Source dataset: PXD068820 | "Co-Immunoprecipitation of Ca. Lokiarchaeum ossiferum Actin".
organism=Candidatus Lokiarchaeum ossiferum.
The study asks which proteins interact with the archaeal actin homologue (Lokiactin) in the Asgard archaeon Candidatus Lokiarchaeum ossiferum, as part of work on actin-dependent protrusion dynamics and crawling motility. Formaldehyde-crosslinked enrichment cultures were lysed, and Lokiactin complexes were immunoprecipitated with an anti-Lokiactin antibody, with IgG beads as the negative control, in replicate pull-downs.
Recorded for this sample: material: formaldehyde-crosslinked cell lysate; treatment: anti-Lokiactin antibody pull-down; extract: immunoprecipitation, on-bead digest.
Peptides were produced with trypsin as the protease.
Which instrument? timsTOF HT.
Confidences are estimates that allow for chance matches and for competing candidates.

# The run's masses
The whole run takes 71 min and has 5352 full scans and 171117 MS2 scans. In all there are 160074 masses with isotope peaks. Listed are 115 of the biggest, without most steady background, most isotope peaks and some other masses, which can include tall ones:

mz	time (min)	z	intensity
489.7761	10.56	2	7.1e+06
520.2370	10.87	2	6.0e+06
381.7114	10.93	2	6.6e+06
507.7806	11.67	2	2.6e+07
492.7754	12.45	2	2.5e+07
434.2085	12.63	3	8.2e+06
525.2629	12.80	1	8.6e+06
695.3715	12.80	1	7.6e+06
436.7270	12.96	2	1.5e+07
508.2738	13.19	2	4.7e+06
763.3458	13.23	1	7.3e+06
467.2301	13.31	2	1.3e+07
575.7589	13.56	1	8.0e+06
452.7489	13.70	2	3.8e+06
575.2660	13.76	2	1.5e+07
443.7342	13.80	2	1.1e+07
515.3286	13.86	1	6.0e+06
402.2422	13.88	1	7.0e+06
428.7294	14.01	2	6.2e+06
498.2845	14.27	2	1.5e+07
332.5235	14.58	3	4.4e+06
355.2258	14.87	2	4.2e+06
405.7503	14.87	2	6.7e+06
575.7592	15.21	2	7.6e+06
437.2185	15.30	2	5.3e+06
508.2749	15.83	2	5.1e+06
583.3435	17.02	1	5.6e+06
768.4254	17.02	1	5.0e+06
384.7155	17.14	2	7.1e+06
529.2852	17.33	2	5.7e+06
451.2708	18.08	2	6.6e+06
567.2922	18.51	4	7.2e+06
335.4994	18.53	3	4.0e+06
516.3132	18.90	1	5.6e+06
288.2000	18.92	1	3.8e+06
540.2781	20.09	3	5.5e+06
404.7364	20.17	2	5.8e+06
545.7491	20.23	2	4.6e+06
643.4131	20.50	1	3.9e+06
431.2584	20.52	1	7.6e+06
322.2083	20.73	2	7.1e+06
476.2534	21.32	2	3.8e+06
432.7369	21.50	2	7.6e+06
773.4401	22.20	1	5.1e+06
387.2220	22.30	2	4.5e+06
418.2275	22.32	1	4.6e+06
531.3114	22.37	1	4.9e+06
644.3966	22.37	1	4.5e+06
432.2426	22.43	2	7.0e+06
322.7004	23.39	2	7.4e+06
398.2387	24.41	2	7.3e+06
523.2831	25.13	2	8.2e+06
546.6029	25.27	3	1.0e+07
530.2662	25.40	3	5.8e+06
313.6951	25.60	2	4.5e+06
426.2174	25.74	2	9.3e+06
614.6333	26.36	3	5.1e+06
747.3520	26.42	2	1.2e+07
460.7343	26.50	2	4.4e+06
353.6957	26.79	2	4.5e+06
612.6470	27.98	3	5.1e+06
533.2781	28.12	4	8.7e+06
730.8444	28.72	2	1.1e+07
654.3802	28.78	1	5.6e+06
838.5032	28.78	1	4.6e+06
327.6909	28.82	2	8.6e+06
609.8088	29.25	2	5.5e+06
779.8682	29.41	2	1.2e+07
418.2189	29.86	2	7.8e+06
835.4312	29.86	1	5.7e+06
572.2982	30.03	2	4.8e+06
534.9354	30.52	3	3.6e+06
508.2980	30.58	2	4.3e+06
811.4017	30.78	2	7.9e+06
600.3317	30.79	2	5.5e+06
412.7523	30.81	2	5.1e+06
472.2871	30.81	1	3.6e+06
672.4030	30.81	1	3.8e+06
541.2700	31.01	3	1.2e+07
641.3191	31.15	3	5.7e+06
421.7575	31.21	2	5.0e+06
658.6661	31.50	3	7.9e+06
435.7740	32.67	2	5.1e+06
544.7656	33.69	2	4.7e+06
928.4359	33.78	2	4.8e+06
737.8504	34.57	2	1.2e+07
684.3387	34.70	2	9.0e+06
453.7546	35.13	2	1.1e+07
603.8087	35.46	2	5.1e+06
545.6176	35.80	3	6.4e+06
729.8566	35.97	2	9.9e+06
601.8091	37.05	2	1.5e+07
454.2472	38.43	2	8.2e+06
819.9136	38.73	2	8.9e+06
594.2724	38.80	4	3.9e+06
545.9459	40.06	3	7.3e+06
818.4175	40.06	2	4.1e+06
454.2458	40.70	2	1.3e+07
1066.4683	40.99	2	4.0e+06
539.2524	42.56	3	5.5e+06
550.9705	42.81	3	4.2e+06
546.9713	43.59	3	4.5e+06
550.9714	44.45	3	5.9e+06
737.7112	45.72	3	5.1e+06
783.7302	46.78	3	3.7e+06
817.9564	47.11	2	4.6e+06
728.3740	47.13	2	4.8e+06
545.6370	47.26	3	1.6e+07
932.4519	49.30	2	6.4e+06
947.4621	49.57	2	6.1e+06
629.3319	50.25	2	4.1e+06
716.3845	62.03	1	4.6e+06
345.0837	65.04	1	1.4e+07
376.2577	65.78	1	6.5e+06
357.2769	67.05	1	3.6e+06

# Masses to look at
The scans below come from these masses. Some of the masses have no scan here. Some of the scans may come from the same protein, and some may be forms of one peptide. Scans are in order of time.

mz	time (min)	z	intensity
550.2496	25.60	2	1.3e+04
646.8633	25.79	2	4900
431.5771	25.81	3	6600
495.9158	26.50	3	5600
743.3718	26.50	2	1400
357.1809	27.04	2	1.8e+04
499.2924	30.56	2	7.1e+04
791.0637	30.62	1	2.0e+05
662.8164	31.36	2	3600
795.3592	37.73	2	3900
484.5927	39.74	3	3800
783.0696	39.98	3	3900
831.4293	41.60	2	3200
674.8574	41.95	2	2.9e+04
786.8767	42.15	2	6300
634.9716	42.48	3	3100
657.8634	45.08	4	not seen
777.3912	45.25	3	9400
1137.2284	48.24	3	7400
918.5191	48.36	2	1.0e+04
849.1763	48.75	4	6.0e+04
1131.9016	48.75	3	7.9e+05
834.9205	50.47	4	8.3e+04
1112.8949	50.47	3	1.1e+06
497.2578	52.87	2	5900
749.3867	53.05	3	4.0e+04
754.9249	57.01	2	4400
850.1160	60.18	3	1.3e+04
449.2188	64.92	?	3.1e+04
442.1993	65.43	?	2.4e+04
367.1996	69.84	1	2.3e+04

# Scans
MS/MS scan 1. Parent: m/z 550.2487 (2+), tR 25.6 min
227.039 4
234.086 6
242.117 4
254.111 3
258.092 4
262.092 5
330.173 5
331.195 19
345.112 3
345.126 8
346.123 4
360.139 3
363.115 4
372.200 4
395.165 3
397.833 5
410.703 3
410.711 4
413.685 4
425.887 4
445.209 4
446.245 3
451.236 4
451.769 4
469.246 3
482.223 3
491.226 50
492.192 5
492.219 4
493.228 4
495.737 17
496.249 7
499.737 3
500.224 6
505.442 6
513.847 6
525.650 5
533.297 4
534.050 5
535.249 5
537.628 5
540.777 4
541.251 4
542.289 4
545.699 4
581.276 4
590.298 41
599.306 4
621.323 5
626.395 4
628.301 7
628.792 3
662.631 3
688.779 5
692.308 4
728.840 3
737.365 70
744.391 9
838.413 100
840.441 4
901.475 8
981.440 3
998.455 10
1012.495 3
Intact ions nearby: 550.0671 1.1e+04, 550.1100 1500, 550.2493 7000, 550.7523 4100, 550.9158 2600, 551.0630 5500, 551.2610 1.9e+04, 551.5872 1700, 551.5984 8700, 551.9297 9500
Likeliest peptide: TC[+57.0215]TFVC[+57.0215]PSK
Confidence in the match: 99%
Other possibilities: none close
From: Indolepyruvate oxidoreductase subunit IorA (NEF87_005012, A0ABY6I2C8)
Ion assignments:
331.195 y3+
491.226 y4+
590.298 y5+
737.365 y6+
838.413 y7+
998.455 y8+
410.703 y7-H2O++
345.126 b3-H2O+
492.192 b4-H2O+
541.251 parent-H2O++
258.092 C[+57.0215]P internal

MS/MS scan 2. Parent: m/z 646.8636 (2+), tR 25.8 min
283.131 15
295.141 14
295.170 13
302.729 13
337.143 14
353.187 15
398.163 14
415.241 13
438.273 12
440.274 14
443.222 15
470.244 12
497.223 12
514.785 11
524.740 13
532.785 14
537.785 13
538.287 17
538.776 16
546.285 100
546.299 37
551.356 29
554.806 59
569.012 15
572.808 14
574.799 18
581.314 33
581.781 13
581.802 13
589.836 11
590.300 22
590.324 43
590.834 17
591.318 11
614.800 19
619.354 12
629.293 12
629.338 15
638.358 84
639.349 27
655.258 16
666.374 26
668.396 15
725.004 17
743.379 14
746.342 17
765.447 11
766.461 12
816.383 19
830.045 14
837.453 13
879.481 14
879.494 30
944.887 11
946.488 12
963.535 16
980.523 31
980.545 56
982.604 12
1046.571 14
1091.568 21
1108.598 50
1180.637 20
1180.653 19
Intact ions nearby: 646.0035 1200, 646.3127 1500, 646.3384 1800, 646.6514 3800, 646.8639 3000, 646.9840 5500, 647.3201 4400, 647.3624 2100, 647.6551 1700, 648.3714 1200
Likeliest peptide: IAQTNVDLYKK
Confidence in the match: 99%
Other possibilities: none close
From: Dihydromethanophenazine:CoB--CoM heterodisulfide reductase subunit D (NEF87_000687, A0ABY6HLL8)
Ion assignments:
438.273 y3+
551.356 y4+
666.374 y5+
765.447 y6+
879.494 y7+
980.545 y8+
1108.598 y9+
554.806 y9++
590.324 y10++
1091.568 y9-NH3+
546.285 y9-NH3++
581.314 y10-H2O++
581.802 y10-NH3++
837.453 b8-H2O+
638.358 parent-NH3++
443.222 QTNV internal

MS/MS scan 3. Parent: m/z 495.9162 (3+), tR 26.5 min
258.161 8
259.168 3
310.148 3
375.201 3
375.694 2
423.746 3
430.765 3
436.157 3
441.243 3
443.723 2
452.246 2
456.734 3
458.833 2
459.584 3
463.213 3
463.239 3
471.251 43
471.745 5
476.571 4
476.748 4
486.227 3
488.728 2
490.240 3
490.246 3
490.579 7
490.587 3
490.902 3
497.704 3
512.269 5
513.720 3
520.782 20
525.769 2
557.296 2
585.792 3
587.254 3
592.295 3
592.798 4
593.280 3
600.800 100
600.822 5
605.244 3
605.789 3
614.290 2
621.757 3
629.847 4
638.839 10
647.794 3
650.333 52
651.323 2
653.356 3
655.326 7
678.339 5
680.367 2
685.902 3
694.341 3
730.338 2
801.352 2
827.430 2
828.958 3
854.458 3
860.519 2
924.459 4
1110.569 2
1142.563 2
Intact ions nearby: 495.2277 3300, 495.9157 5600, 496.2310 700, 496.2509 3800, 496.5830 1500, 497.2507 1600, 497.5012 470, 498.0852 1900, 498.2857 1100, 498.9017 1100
Likeliest peptide: WVC[+57.0215]VPSNSRPQR
Confidence in the match: 90%
Other possibilities: none close
From: Indolepyruvate oxidoreductase subunit IorA (NEF87_005012, A0ABY6I2C8)
Ion assignments:
471.251 y8++
520.782 y9++
600.800 y10++
650.333 y11++
592.295 b10++
924.459 y8-NH3+
512.269 y9-NH3++
258.161 a2+
490.240 parent-NH3+++

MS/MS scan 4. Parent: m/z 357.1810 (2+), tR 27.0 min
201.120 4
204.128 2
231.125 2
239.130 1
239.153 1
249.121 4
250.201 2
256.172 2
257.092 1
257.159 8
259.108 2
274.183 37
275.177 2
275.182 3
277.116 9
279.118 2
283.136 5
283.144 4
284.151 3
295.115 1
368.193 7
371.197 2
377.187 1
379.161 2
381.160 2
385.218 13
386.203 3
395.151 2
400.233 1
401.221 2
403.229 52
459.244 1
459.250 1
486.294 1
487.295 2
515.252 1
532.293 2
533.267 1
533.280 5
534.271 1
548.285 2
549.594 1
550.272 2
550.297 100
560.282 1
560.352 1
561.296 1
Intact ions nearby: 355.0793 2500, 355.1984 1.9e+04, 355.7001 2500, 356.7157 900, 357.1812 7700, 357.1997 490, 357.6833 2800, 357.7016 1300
Likeliest peptide: not identified

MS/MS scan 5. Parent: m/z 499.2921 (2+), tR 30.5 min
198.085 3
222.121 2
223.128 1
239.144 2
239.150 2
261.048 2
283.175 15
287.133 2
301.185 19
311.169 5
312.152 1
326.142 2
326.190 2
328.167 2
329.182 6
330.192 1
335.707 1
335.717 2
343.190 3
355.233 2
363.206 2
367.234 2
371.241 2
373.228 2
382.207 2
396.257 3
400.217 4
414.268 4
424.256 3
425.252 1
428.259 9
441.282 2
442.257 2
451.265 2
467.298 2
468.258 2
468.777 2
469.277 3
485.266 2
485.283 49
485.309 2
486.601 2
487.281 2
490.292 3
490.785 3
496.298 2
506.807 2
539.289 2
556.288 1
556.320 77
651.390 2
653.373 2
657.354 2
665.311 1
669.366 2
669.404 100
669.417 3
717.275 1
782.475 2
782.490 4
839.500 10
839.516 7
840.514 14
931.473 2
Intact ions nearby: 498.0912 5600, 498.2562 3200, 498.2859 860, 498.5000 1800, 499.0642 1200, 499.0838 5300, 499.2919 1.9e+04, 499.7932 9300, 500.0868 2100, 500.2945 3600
Likeliest peptide: no confident match

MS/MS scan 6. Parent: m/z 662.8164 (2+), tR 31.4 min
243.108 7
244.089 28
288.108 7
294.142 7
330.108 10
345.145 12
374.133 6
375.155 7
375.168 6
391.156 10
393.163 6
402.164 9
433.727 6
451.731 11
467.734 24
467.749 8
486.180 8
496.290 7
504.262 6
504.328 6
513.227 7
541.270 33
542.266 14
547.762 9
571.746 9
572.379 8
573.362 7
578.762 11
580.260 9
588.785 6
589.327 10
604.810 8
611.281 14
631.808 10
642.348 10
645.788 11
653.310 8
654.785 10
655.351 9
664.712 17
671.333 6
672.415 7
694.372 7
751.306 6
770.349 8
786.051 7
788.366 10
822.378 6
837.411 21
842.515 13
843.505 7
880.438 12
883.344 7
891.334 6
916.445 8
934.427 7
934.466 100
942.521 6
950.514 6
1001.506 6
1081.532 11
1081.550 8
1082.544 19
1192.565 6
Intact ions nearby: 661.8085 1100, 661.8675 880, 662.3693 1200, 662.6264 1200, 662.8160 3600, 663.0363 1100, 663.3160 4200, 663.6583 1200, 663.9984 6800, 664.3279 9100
Likeliest peptide: NEFPGSC[+57.0215]TTLAK
Confidence in the match: 60%
Other possibilities: anything else, 40%
From: Dihydromethanophenazine:CoB--CoM heterodisulfide reductase subunit D (NEF87_000687, A0ABY6HLL8), if the peptide is right
Ion assignments:
837.411 y8+
934.466 y9+
467.734 y9++
1081.532 y10+
541.270 y10++
244.089 b2+
391.156 b3+
916.445 y9-H2O+
1192.565 y11-H2O+
374.133 b3-NH3+

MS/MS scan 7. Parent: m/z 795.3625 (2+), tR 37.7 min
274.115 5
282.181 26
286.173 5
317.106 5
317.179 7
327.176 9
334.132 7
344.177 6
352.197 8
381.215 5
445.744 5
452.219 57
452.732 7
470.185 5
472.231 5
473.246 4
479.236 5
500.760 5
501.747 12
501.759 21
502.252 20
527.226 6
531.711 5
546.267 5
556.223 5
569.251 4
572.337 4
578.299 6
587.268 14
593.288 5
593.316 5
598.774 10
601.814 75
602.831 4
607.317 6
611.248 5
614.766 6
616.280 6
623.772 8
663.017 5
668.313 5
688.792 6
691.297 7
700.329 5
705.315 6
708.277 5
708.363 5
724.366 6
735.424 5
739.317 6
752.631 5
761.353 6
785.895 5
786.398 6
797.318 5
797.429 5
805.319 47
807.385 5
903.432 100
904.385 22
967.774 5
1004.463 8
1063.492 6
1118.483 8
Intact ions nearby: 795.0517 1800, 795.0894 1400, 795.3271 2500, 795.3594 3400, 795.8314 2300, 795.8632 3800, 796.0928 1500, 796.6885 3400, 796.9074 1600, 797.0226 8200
Likeliest peptide: LTEQDVVDYC[+57.0215]YGK
Confidence in the match: 99%
Other possibilities: none close
From: 4-hydroxybutyrate--CoA ligase 2 (NEF87_001966, A0ABY6HQH4)
Ion assignments:
527.226 y4+
805.319 y6+
904.385 y7+
1118.483 y9+
623.772 y10++
344.177 b3+
472.231 b4+
587.268 b5+
1063.492 b9+
614.766 y10-H2O++
569.251 b5-H2O+
668.313 b6-H2O+

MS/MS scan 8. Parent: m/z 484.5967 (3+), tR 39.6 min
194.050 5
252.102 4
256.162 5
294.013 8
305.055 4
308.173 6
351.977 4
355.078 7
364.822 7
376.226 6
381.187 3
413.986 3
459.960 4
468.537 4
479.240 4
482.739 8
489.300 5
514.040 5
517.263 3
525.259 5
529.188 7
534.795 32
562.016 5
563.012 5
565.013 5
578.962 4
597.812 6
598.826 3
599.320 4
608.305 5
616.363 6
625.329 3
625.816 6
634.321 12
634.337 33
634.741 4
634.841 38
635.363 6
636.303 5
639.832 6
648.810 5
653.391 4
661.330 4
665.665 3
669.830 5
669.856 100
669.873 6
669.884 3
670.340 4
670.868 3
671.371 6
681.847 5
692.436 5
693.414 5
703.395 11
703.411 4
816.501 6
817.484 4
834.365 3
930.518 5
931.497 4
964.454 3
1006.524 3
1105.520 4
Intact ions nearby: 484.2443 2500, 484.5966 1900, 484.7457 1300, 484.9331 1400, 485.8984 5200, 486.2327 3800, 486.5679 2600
Likeliest peptide: IAAEHNLSQLLDK
Confidence in the match: 99%
Other possibilities: none close
From: MalT-like TPR region domain-containing protein (NEF87_000465, A0ABY6HL99)
Ion assignments:
616.363 y5+
703.395 y6+
930.518 y8+
598.826 y10++
634.337 y11++
669.856 y12++
256.162 b3+
636.303 b6+
482.739 b9++
625.329 y11-H2O++
625.816 y11-NH3++
661.330 y12-NH3++
634.841 y11++ iso1

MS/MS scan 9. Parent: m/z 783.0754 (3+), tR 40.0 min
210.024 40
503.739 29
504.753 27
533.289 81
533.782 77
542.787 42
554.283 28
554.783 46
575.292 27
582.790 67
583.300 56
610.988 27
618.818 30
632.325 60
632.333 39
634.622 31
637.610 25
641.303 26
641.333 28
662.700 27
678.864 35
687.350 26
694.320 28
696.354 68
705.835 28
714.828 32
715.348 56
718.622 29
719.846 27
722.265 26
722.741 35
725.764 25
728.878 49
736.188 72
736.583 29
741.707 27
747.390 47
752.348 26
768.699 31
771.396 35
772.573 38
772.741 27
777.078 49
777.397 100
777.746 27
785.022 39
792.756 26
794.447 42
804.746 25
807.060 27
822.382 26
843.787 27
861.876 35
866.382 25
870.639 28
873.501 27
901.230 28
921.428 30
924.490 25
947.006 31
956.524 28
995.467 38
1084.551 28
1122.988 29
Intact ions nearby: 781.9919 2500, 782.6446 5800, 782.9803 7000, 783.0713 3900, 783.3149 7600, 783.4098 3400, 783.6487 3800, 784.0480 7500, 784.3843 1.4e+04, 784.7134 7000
Likeliest peptide: QRLHEVQDTGVQYFITTSPK
Confidence in the match: 90%
Other possibilities: none close
From: Dihydromethanophenazine:CoB--CoM heterodisulfide reductase subunit D (NEF87_000687, A0ABY6HLL8)
Ion assignments:
533.289 y5+
956.524 y8+
1084.551 y9+
542.787 y9++
728.878 y13++
554.283 b9++
582.790 b10++
632.325 b11++
696.354 b12++
533.782 y9-H2O++
687.350 b12-H2O++
777.078 parent-H2O+++
777.397 parent-NH3+++

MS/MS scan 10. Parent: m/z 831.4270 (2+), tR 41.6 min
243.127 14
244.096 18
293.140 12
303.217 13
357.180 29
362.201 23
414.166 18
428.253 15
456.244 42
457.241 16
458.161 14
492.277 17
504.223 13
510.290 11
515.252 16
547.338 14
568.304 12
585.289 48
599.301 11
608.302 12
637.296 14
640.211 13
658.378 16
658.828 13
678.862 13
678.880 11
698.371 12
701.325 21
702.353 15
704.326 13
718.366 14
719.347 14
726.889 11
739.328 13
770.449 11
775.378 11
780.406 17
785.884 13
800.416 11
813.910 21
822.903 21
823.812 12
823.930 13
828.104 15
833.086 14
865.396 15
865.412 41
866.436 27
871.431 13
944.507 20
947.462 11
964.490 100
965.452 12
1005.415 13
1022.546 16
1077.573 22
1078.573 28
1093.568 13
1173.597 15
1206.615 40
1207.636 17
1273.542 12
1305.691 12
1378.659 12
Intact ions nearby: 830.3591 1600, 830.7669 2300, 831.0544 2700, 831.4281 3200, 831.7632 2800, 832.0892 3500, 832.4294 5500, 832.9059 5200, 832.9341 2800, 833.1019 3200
Likeliest peptide: IENVEIVFNNQSQK
Confidence in the match: 99%
Other possibilities: none close
From: PAC domain-containing protein (NEF87_002557, A0ABY6HTS4)
Ion assignments:
362.201 y3+
865.412 y7+
964.490 y8+
1077.573 y9+
1206.615 y10+
1305.691 y11+
357.180 b3+
456.244 b4+
585.289 b5+
698.371 b6+
944.507 b8+
701.325 y6-NH3+
947.462 y8-NH3+
780.406 b7-NH3+
428.253 a4+
822.903 parent-NH3++
504.223 FNNQ internal
1078.573 y9+ iso1

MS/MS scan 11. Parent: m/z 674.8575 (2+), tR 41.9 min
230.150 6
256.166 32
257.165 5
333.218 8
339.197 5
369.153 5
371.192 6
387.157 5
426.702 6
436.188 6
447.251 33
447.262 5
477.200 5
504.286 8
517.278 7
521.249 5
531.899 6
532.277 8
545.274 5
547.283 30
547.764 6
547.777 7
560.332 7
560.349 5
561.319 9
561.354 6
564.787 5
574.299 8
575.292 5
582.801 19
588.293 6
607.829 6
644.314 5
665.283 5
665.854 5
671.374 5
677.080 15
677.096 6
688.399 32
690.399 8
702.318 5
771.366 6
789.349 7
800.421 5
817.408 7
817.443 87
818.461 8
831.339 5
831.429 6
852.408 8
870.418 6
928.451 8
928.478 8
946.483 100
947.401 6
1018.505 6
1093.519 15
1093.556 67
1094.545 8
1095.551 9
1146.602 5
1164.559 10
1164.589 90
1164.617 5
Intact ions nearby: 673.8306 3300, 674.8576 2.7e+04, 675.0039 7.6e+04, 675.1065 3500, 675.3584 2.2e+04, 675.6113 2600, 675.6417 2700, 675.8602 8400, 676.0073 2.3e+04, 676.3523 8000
Likeliest peptide: ALAFEEQINSVK
Confidence in the match: 99%
Other possibilities: none close
From: Indolepyruvate oxidoreductase subunit IorA (NEF87_005012, A0ABY6I2C8)
Ion assignments:
333.218 y3+
447.251 y4+
560.332 y5+
688.399 y6+
817.443 y7+
946.483 y8+
1093.556 y9+
547.283 y9++
1164.589 y10+
582.801 y10++
256.166 b3+
532.277 b5+
671.374 y6-NH3+
800.421 y7-NH3+
928.478 y8-H2O+
771.366 b7-H2O+
504.286 a5+
665.854 parent-H2O++
371.192 EQI internal
477.200 AFEE internal

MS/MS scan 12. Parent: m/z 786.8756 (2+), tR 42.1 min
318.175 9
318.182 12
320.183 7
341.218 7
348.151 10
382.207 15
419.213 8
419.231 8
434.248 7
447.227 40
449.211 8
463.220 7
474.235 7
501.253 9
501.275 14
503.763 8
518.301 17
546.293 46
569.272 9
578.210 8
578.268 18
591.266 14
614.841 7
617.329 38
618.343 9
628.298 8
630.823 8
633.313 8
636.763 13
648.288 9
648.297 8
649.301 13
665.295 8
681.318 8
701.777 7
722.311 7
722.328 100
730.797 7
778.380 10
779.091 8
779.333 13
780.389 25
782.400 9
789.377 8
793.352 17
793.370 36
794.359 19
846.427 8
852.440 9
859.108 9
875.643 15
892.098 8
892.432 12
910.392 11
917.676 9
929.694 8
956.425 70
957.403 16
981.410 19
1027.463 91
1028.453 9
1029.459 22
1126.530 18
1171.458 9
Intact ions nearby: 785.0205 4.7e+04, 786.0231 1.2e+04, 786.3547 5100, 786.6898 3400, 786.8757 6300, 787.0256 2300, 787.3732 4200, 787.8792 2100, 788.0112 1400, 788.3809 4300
Likeliest peptide: VAFEVAYAGSMSNAR
Confidence in the match: 99%
Other possibilities: none close
From: Indolepyruvate oxidoreductase subunit IorA (NEF87_005012, A0ABY6I2C8)
Ion assignments:
578.268 y5+
665.295 y6+
722.328 y7+
793.370 y8+
956.425 y9+
1027.463 y10+
628.298 y12++
318.182 b3+
447.227 b4+
546.293 b5+
617.329 b6+
780.389 b7+
1126.530 b11+
648.288 y6-NH3+
419.231 a4+
518.301 a5+
463.220 EVAY internal

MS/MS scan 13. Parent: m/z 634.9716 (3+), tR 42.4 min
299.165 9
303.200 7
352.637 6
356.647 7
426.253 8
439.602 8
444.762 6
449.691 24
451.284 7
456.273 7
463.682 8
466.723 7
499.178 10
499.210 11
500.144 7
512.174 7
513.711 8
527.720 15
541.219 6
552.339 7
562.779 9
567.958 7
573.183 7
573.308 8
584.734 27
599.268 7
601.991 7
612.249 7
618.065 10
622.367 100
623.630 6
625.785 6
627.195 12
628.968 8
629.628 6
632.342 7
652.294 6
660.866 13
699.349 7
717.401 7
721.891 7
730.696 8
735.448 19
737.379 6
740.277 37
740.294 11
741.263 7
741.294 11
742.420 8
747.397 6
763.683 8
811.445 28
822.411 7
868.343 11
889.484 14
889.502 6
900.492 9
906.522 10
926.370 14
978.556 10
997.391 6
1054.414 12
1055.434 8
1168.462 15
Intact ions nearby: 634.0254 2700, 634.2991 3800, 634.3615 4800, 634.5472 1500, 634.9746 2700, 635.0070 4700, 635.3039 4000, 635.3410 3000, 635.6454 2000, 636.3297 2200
Likeliest peptide: DSGHDDLWAGNIATFRK
Confidence in the match: 99%
Other possibilities: none close
From: Dihydromethanophenazine:CoB--CoM heterodisulfide reductase subunit D (NEF87_000687, A0ABY6HLL8)
Ion assignments:
622.367 y5+
735.448 y6+
906.522 y8+
822.411 y14++
512.174 b5+
627.195 b6+
740.277 b7+
926.370 b8+
463.682 b8++
997.391 b9+
499.210 b9++
1054.414 b10+
527.720 b10++
1168.462 b11+
584.734 b11++
889.484 y8-NH3+
444.762 y8-H2O++
573.308 y10-H2O++
628.968 parent-H2O+++

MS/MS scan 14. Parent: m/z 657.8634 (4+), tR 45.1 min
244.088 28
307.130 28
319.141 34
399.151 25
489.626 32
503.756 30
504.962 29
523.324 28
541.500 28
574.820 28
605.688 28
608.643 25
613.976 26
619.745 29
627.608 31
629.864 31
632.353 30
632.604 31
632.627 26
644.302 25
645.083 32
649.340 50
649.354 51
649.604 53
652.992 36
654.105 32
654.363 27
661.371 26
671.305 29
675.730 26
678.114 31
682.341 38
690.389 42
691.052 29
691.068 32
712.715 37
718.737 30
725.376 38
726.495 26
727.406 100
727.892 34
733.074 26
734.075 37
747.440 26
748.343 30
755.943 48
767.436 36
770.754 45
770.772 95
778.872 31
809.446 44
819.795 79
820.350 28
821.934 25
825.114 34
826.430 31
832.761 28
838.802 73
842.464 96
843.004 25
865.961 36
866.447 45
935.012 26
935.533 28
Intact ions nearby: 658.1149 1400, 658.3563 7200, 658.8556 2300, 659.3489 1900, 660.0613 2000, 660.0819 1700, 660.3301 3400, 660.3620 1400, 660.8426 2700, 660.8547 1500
Likeliest peptide: unassigned

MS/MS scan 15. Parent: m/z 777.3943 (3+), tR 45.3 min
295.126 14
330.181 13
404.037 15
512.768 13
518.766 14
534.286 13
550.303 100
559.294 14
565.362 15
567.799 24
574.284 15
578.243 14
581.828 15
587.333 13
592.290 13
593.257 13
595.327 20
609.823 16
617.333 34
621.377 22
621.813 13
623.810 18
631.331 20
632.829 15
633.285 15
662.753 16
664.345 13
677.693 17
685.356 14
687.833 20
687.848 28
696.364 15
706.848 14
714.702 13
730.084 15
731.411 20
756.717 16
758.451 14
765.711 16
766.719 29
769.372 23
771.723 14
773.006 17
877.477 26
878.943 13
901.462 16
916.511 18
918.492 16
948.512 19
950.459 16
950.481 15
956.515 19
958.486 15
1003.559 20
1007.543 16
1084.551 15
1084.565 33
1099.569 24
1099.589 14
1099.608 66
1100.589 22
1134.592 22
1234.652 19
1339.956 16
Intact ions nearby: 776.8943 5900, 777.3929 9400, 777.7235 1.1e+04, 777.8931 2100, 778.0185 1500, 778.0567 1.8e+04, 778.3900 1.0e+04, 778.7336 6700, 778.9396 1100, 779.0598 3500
Relative to scan 9, this peptide measures about 17.04 Da lighter. Recurring here: that scan's y8+ and y9+. Shifted by that mass, divided by the ion's charge: that scan's b11++ to 623.810, b12++ to 687.848.
Likeliest peptide: [-17.0265]-QRLHEVQDTGVQYFITTSPK
Confidence in the match: 60%
Other possibilities: anything else, 40%
From: Dihydromethanophenazine:CoB--CoM heterodisulfide reductase subunit D (NEF87_000687, A0ABY6HLL8), if the peptide is right
Ion assignments:
956.515 y8+
1084.565 y9+
574.284 b10++
623.810 b11++
687.848 b12++
769.372 b13++
771.723 parent-NH3+++

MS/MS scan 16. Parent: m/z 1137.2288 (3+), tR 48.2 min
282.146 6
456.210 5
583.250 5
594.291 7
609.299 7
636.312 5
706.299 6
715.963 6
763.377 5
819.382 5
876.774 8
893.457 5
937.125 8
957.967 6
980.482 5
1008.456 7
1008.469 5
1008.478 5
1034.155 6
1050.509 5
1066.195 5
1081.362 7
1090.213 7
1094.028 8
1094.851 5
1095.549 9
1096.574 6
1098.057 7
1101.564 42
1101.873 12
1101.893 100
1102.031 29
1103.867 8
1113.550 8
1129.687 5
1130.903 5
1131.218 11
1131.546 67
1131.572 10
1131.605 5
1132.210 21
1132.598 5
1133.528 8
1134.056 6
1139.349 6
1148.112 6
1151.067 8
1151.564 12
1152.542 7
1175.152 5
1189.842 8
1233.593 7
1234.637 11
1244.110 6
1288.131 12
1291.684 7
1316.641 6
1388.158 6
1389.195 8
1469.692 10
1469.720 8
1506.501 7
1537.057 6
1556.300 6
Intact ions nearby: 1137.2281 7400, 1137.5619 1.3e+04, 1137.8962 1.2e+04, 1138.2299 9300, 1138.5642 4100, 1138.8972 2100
Likeliest peptide: QSSGLYSLSSVVSVTSSSQPVTC[+57.0215]NVAHP[+15.9949]ATNTK
Confidence in the match: 10%
Other possibilities: QSSGLYSLSSVVSVTSSSQP[+15.9949]VTC[+57.0215]NVAHPATNTK, 10%; QSSGLYSLSSVVSVTSSSQPVTC[+57.0215]NVAH[+15.9949]PATNTK, 10%; anything else, 70%
The site of the modification is ambiguous.
Ion assignments (first sequence):
763.377 y14++
957.967 y18++
1008.478 y19++
1151.067 y22++
1244.110 y24++
456.210 b5-NH3+
706.299 b7-NH3+
819.382 b8-NH3+
1131.218 parent-H2O+++
1131.546 parent-NH3+++
1151.564 y22++ iso1

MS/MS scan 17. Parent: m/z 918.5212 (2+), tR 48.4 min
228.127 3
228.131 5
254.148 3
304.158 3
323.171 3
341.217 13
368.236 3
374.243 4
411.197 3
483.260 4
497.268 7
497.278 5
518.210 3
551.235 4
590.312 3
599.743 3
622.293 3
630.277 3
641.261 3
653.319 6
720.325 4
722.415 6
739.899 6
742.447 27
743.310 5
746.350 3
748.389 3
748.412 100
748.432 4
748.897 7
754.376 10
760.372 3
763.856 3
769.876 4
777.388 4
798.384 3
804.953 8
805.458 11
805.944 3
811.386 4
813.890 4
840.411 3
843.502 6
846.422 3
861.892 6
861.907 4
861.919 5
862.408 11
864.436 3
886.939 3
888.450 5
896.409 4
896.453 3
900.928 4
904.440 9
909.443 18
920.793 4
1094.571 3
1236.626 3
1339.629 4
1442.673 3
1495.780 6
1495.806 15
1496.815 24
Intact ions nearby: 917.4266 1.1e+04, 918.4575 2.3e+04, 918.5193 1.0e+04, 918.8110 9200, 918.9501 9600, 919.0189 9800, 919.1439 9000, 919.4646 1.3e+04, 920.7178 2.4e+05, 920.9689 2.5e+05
Likeliest peptide: NIIPQQGELTPGTLNIK
Confidence in the match: 90%
Other possibilities: none close
From: Indolepyruvate oxidoreductase subunit IorA (NEF87_005012, A0ABY6I2C8)
Ion assignments:
374.243 y3+
742.447 y7+
843.502 y8+
1495.806 y14+
748.412 y14++
804.953 y15++
228.131 b2+
341.217 b3+
1094.571 b10+
739.899 y14-NH3++
411.197 PQQG internal
483.260 PGTLN internal
805.458 y15++ iso1
1496.815 y14+ iso1

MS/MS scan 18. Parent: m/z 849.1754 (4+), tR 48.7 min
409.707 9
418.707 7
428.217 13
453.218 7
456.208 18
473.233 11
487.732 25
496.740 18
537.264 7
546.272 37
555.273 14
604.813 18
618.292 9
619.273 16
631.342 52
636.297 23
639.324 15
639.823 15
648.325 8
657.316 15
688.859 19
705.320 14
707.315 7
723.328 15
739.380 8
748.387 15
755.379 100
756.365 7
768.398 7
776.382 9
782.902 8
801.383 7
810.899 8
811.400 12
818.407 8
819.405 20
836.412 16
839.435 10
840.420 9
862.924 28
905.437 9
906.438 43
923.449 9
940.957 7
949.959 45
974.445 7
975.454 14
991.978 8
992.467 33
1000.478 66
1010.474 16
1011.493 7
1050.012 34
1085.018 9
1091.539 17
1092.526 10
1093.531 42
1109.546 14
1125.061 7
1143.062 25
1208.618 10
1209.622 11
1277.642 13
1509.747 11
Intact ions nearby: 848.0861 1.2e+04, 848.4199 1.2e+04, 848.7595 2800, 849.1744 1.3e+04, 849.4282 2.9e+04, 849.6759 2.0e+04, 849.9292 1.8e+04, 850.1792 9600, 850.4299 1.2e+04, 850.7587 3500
Likeliest peptide: QSSGLYSLSSVVSVTSSSQPVTC[+57.0215]NVAHPATNTK
Confidence in the match: 99%
Other possibilities: none close
Ion assignments:
631.342 y6+
768.398 y7+
839.435 y8+
657.316 y12++
1509.747 y14+
755.379 y14++
819.405 y15++
862.924 y16++
906.438 y17++
949.959 y18++
1000.478 y19++
1050.012 y20++
1093.531 y21++
1143.062 y22++
473.233 b5+
636.297 b6+
723.328 b7+
836.412 b8+
923.449 b9+
1010.474 b10+
1109.546 b11+
1208.618 b12+
810.899 y15-NH3++
940.957 y18-H2O++
1085.018 y21-NH3++
456.208 b5-NH3+
618.292 b6-H2O+
619.273 b6-NH3+
705.320 b7-H2O+
818.407 b8-H2O+
905.437 b9-H2O+
992.467 b10-H2O+
1091.539 b11-H2O+
1092.526 b11-NH3+
1277.642 b13-H2O+
811.400 y15-NH3++ iso1
1209.622 b12+ iso1

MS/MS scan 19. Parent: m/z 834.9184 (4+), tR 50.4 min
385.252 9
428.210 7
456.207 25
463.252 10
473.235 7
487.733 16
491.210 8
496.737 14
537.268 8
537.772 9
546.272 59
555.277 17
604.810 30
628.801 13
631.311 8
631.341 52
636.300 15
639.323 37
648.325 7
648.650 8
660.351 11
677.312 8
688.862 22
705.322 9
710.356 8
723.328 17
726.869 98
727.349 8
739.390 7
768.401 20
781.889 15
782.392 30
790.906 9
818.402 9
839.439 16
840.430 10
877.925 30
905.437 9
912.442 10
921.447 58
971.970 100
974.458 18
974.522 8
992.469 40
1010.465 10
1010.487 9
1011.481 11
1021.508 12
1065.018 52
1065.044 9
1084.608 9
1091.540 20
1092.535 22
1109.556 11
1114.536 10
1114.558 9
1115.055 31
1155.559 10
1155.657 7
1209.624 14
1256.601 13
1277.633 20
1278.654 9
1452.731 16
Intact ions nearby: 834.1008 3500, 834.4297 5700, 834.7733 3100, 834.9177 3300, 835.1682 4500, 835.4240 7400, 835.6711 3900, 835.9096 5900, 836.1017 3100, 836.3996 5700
Relative to scan 18, this peptide measures about 57.03 Da lighter. The peaks in common include that scan's b5+, b6+, b7+, b10+, b11+, y6+, y7+ and y8+. Moved by the same mass, divided by the ion's charge: that scan's y12++ to 628.801, y14+ to 1452.731, y14++ to 726.869, y15++ to 790.906, y17++ to 877.925.
Likeliest peptide: QSSGLYSLSSVVSVTSSSQPVTCNVAHPATNTK
Confidence in the match: 99%
Other possibilities: none close
Ion assignments:
463.252 y4+
631.341 y6+
768.401 y7+
839.439 y8+
1155.559 y11+
1256.601 y12+
628.801 y12++
1452.731 y14+
726.869 y14++
790.906 y15++
877.925 y17++
921.447 y18++
971.970 y19++
648.325 y19+++
1021.508 y20++
1065.018 y21++
710.356 y21+++
1114.558 y22++
473.235 b5+
636.300 b6+
723.328 b7+
1010.487 b10+
1109.556 b11+
781.889 y15-H2O++
782.392 y15-NH3++
912.442 y18-H2O++
456.207 b5-NH3+
705.322 b7-H2O+
818.402 b8-H2O+
905.437 b9-H2O+
992.469 b10-H2O+
1091.540 b11-H2O+
1092.535 b11-NH3+
1277.633 b13-H2O+

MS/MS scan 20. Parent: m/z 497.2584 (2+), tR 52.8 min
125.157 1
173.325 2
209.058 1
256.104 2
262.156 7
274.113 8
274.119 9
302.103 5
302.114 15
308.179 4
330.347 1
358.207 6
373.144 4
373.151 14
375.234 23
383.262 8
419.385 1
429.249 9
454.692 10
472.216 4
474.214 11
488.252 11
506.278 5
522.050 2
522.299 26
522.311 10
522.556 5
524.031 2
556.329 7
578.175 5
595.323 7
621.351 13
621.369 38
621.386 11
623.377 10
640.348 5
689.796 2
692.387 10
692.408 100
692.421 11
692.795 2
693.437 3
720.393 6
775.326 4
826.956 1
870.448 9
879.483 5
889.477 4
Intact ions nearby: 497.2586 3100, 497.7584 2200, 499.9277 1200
Likeliest peptide: DWAVFLSR
Confidence in the match: 99%
Other possibilities: none close
From: Dihydromethanophenazine:CoB--CoM heterodisulfide reductase subunit D (NEF87_000687, A0ABY6HLL8)
Ion assignments:
262.156 y2+
375.234 y3+
522.299 y4+
621.369 y5+
692.408 y6+
302.114 b2+
373.151 b3+
472.216 b4+
358.207 y3-NH3+
274.119 a2+
488.252 parent-H2O++

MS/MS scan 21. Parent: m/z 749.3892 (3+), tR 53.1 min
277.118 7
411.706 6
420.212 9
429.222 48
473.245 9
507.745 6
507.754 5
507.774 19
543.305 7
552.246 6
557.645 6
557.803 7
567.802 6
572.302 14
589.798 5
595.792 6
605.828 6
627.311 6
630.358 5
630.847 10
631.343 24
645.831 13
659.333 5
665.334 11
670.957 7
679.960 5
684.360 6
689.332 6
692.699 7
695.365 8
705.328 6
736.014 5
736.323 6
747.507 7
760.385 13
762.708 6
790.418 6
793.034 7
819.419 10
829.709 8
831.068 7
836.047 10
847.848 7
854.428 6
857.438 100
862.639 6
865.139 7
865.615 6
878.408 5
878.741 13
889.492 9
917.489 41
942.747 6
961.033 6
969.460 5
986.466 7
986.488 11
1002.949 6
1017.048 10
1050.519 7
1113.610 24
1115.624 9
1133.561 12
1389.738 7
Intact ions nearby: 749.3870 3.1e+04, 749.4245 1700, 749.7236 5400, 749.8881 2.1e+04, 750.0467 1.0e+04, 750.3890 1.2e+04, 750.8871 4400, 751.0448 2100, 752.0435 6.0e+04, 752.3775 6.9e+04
Likeliest peptide: YYGLHALVPVFEPSTPQEAK
Confidence in the match: 90%
Other possibilities: none close
From: Indolepyruvate oxidoreductase subunit IorA (NEF87_005012, A0ABY6I2C8)
Ion assignments:
572.302 y5+
760.385 y7+
857.438 y8+
429.222 y8++
986.488 y9+
1133.561 y10+
665.334 y12++
705.328 b6+
917.489 b8+
507.774 b9++
1113.610 b10+
630.847 b11++
1389.738 b12+
695.365 b12++
1050.519 b19++
420.212 y8-H2O++
969.460 y9-NH3+
889.492 a8+
277.118 FE internal

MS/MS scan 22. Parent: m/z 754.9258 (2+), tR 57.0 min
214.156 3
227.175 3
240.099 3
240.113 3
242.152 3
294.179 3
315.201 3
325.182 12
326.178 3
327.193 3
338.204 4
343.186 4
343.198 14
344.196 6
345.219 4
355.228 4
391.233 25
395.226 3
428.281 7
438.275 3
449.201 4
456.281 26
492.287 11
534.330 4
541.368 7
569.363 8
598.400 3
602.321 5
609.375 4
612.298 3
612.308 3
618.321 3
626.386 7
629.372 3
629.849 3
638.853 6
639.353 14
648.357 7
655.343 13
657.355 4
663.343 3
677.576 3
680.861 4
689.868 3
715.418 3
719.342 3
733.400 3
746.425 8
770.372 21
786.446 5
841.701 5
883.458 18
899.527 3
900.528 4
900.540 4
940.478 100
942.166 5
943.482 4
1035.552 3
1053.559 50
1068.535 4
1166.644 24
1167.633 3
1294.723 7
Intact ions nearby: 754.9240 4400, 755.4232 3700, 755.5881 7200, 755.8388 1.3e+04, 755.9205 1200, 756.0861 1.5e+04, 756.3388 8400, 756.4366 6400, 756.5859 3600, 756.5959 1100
Likeliest peptide: ITQLLGIDYTPFK
Confidence in the match: 99%
Other possibilities: none close
From: Indolepyruvate oxidoreductase subunit IorA (NEF87_005012, A0ABY6I2C8)
Ion assignments:
294.179 y2+
391.233 y3+
492.287 y4+
655.343 y5+
770.372 y6+
883.458 y7+
940.478 y8+
1053.559 y9+
1166.644 y10+
343.198 b3+
456.281 b4+
569.363 b5+
626.386 b6+
1035.552 y9-H2O+
638.853 y11-H2O++
689.868 y12-NH3++
438.275 b4-H2O+
315.201 a3+
541.368 a5+
214.156 QL-CO internal
227.175 LL internal
242.152 QL internal
449.201 GIDY internal

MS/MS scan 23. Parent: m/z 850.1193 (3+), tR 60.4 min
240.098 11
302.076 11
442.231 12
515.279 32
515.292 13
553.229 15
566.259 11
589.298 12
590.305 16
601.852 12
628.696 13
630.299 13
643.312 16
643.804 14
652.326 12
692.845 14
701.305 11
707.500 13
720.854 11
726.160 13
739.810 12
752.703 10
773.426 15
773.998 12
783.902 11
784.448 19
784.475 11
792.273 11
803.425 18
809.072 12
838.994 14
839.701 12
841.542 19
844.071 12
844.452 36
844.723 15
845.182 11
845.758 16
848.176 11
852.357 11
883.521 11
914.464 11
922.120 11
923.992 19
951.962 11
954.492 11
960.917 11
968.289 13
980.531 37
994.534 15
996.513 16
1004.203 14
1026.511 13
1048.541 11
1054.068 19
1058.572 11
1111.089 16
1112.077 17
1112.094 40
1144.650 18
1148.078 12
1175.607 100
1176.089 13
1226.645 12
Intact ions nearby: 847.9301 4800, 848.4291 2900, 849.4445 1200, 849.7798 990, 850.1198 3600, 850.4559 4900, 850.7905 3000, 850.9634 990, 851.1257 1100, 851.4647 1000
Likeliest peptide: VVENFLIQHPDIMEVAVVGVPDK
Confidence in the match: 90%
Other possibilities: none close
From: 4-hydroxybutyrate--CoA ligase 2 (NEF87_001966, A0ABY6HQH4)
Ion assignments:
515.279 y5+
784.448 y8+
883.521 y9+
803.425 y15++
923.992 y17++
980.531 y18++
1054.068 y19++
1111.089 y20++
1175.607 y21++
442.231 b4+
589.298 b5+
844.452 parent-NH3+++

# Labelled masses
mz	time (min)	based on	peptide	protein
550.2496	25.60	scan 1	TC[+57.0215]TFVC[+57.0215]PSK	Indolepyruvate oxidoreductase subunit IorA (A0ABY6I2C8)
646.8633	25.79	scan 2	IAQTNVDLYKK	Dihydromethanophenazine:CoB--CoM heterodisulfide reductase subunit D (A0ABY6HLL8)
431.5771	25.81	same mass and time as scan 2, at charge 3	IAQTNVDLYKK	Dihydromethanophenazine:CoB--CoM heterodisulfide reductase subunit D (A0ABY6HLL8)
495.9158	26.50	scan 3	WVC[+57.0215]VPSNSRPQR	Indolepyruvate oxidoreductase subunit IorA (A0ABY6I2C8)
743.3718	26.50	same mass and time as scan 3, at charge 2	WVC[+57.0215]VPSNSRPQR	Indolepyruvate oxidoreductase subunit IorA (A0ABY6I2C8)
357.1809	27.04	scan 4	not assigned	-
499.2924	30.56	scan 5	not assigned	-
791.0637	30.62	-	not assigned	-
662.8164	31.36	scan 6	NEFPGSC[+57.0215]TTLAK (uncertain)	Dihydromethanophenazine:CoB--CoM heterodisulfide reductase subunit D (A0ABY6HLL8), if the peptide is right
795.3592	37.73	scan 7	LTEQDVVDYC[+57.0215]YGK	4-hydroxybutyrate--CoA ligase 2 (A0ABY6HQH4)
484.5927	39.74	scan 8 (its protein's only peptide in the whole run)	IAAEHNLSQLLDK	MalT-like TPR region domain-containing protein (A0ABY6HL99) (rests on one peptide)
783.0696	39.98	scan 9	QRLHEVQDTGVQYFITTSPK	Dihydromethanophenazine:CoB--CoM heterodisulfide reductase subunit D (A0ABY6HLL8)
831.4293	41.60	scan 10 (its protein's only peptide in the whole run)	IENVEIVFNNQSQK	PAC domain-containing protein (A0ABY6HTS4) (rests on one peptide)
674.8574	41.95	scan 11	ALAFEEQINSVK	Indolepyruvate oxidoreductase subunit IorA (A0ABY6I2C8)
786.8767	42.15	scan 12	VAFEVAYAGSMSNAR	Indolepyruvate oxidoreductase subunit IorA (A0ABY6I2C8)
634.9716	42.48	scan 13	DSGHDDLWAGNIATFRK	Dihydromethanophenazine:CoB--CoM heterodisulfide reductase subunit D (A0ABY6HLL8)
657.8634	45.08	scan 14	not assigned	-
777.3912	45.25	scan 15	[-17.0265]-QRLHEVQDTGVQYFITTSPK (uncertain)	Dihydromethanophenazine:CoB--CoM heterodisulfide reductase subunit D (A0ABY6HLL8), if the peptide is right
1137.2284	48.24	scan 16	QSSGLYSLSSVVSVTSSSQPVTC[+57.0215]NVAHP[+15.9949]ATNTK (only a guess)	-
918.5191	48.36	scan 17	NIIPQQGELTPGTLNIK	Indolepyruvate oxidoreductase subunit IorA (A0ABY6I2C8)
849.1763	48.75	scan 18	QSSGLYSLSSVVSVTSSSQPVTC[+57.0215]NVAHPATNTK	-
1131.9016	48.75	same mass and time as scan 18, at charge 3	QSSGLYSLSSVVSVTSSSQPVTC[+57.0215]NVAHPATNTK	-
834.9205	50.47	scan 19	QSSGLYSLSSVVSVTSSSQPVTCNVAHPATNTK	-
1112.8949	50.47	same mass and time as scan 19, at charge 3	QSSGLYSLSSVVSVTSSSQPVTCNVAHPATNTK	-
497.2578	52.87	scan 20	DWAVFLSR	Dihydromethanophenazine:CoB--CoM heterodisulfide reductase subunit D (A0ABY6HLL8)
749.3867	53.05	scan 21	YYGLHALVPVFEPSTPQEAK	Indolepyruvate oxidoreductase subunit IorA (A0ABY6I2C8)
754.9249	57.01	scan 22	ITQLLGIDYTPFK	Indolepyruvate oxidoreductase subunit IorA (A0ABY6I2C8)
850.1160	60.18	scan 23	VVENFLIQHPDIMEVAVVGVPDK	4-hydroxybutyrate--CoA ligase 2 (A0ABY6HQH4)
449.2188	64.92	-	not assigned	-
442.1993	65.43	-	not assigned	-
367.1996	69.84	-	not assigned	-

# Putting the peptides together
- Scans 1, 3, 11, 12, 17, 21 and 22: 7 peptides of Indolepyruvate oxidoreductase subunit IorA (NEF87_005012, A0ABY6I2C8). These scans cover residues 73-87, 137-156, 209-220, 321-332, 337-366 and 621-629 of its 636 residues.
- Scans 2, 9, 13 and 20: 4 peptides of Dihydromethanophenazine:CoB--CoM heterodisulfide reductase subunit D (NEF87_000687, A0ABY6HLL8). These scans cover residues 191-218, 338-357 and 373-380 of its 383 residues. Scans 6 and 15 may belong here too.
- Scans 7 and 23: 2 peptides of 4-hydroxybutyrate--CoA ligase 2 (NEF87_001966, A0ABY6HQH4). These scans cover residues 445-467 and 485-497 of its 553 residues.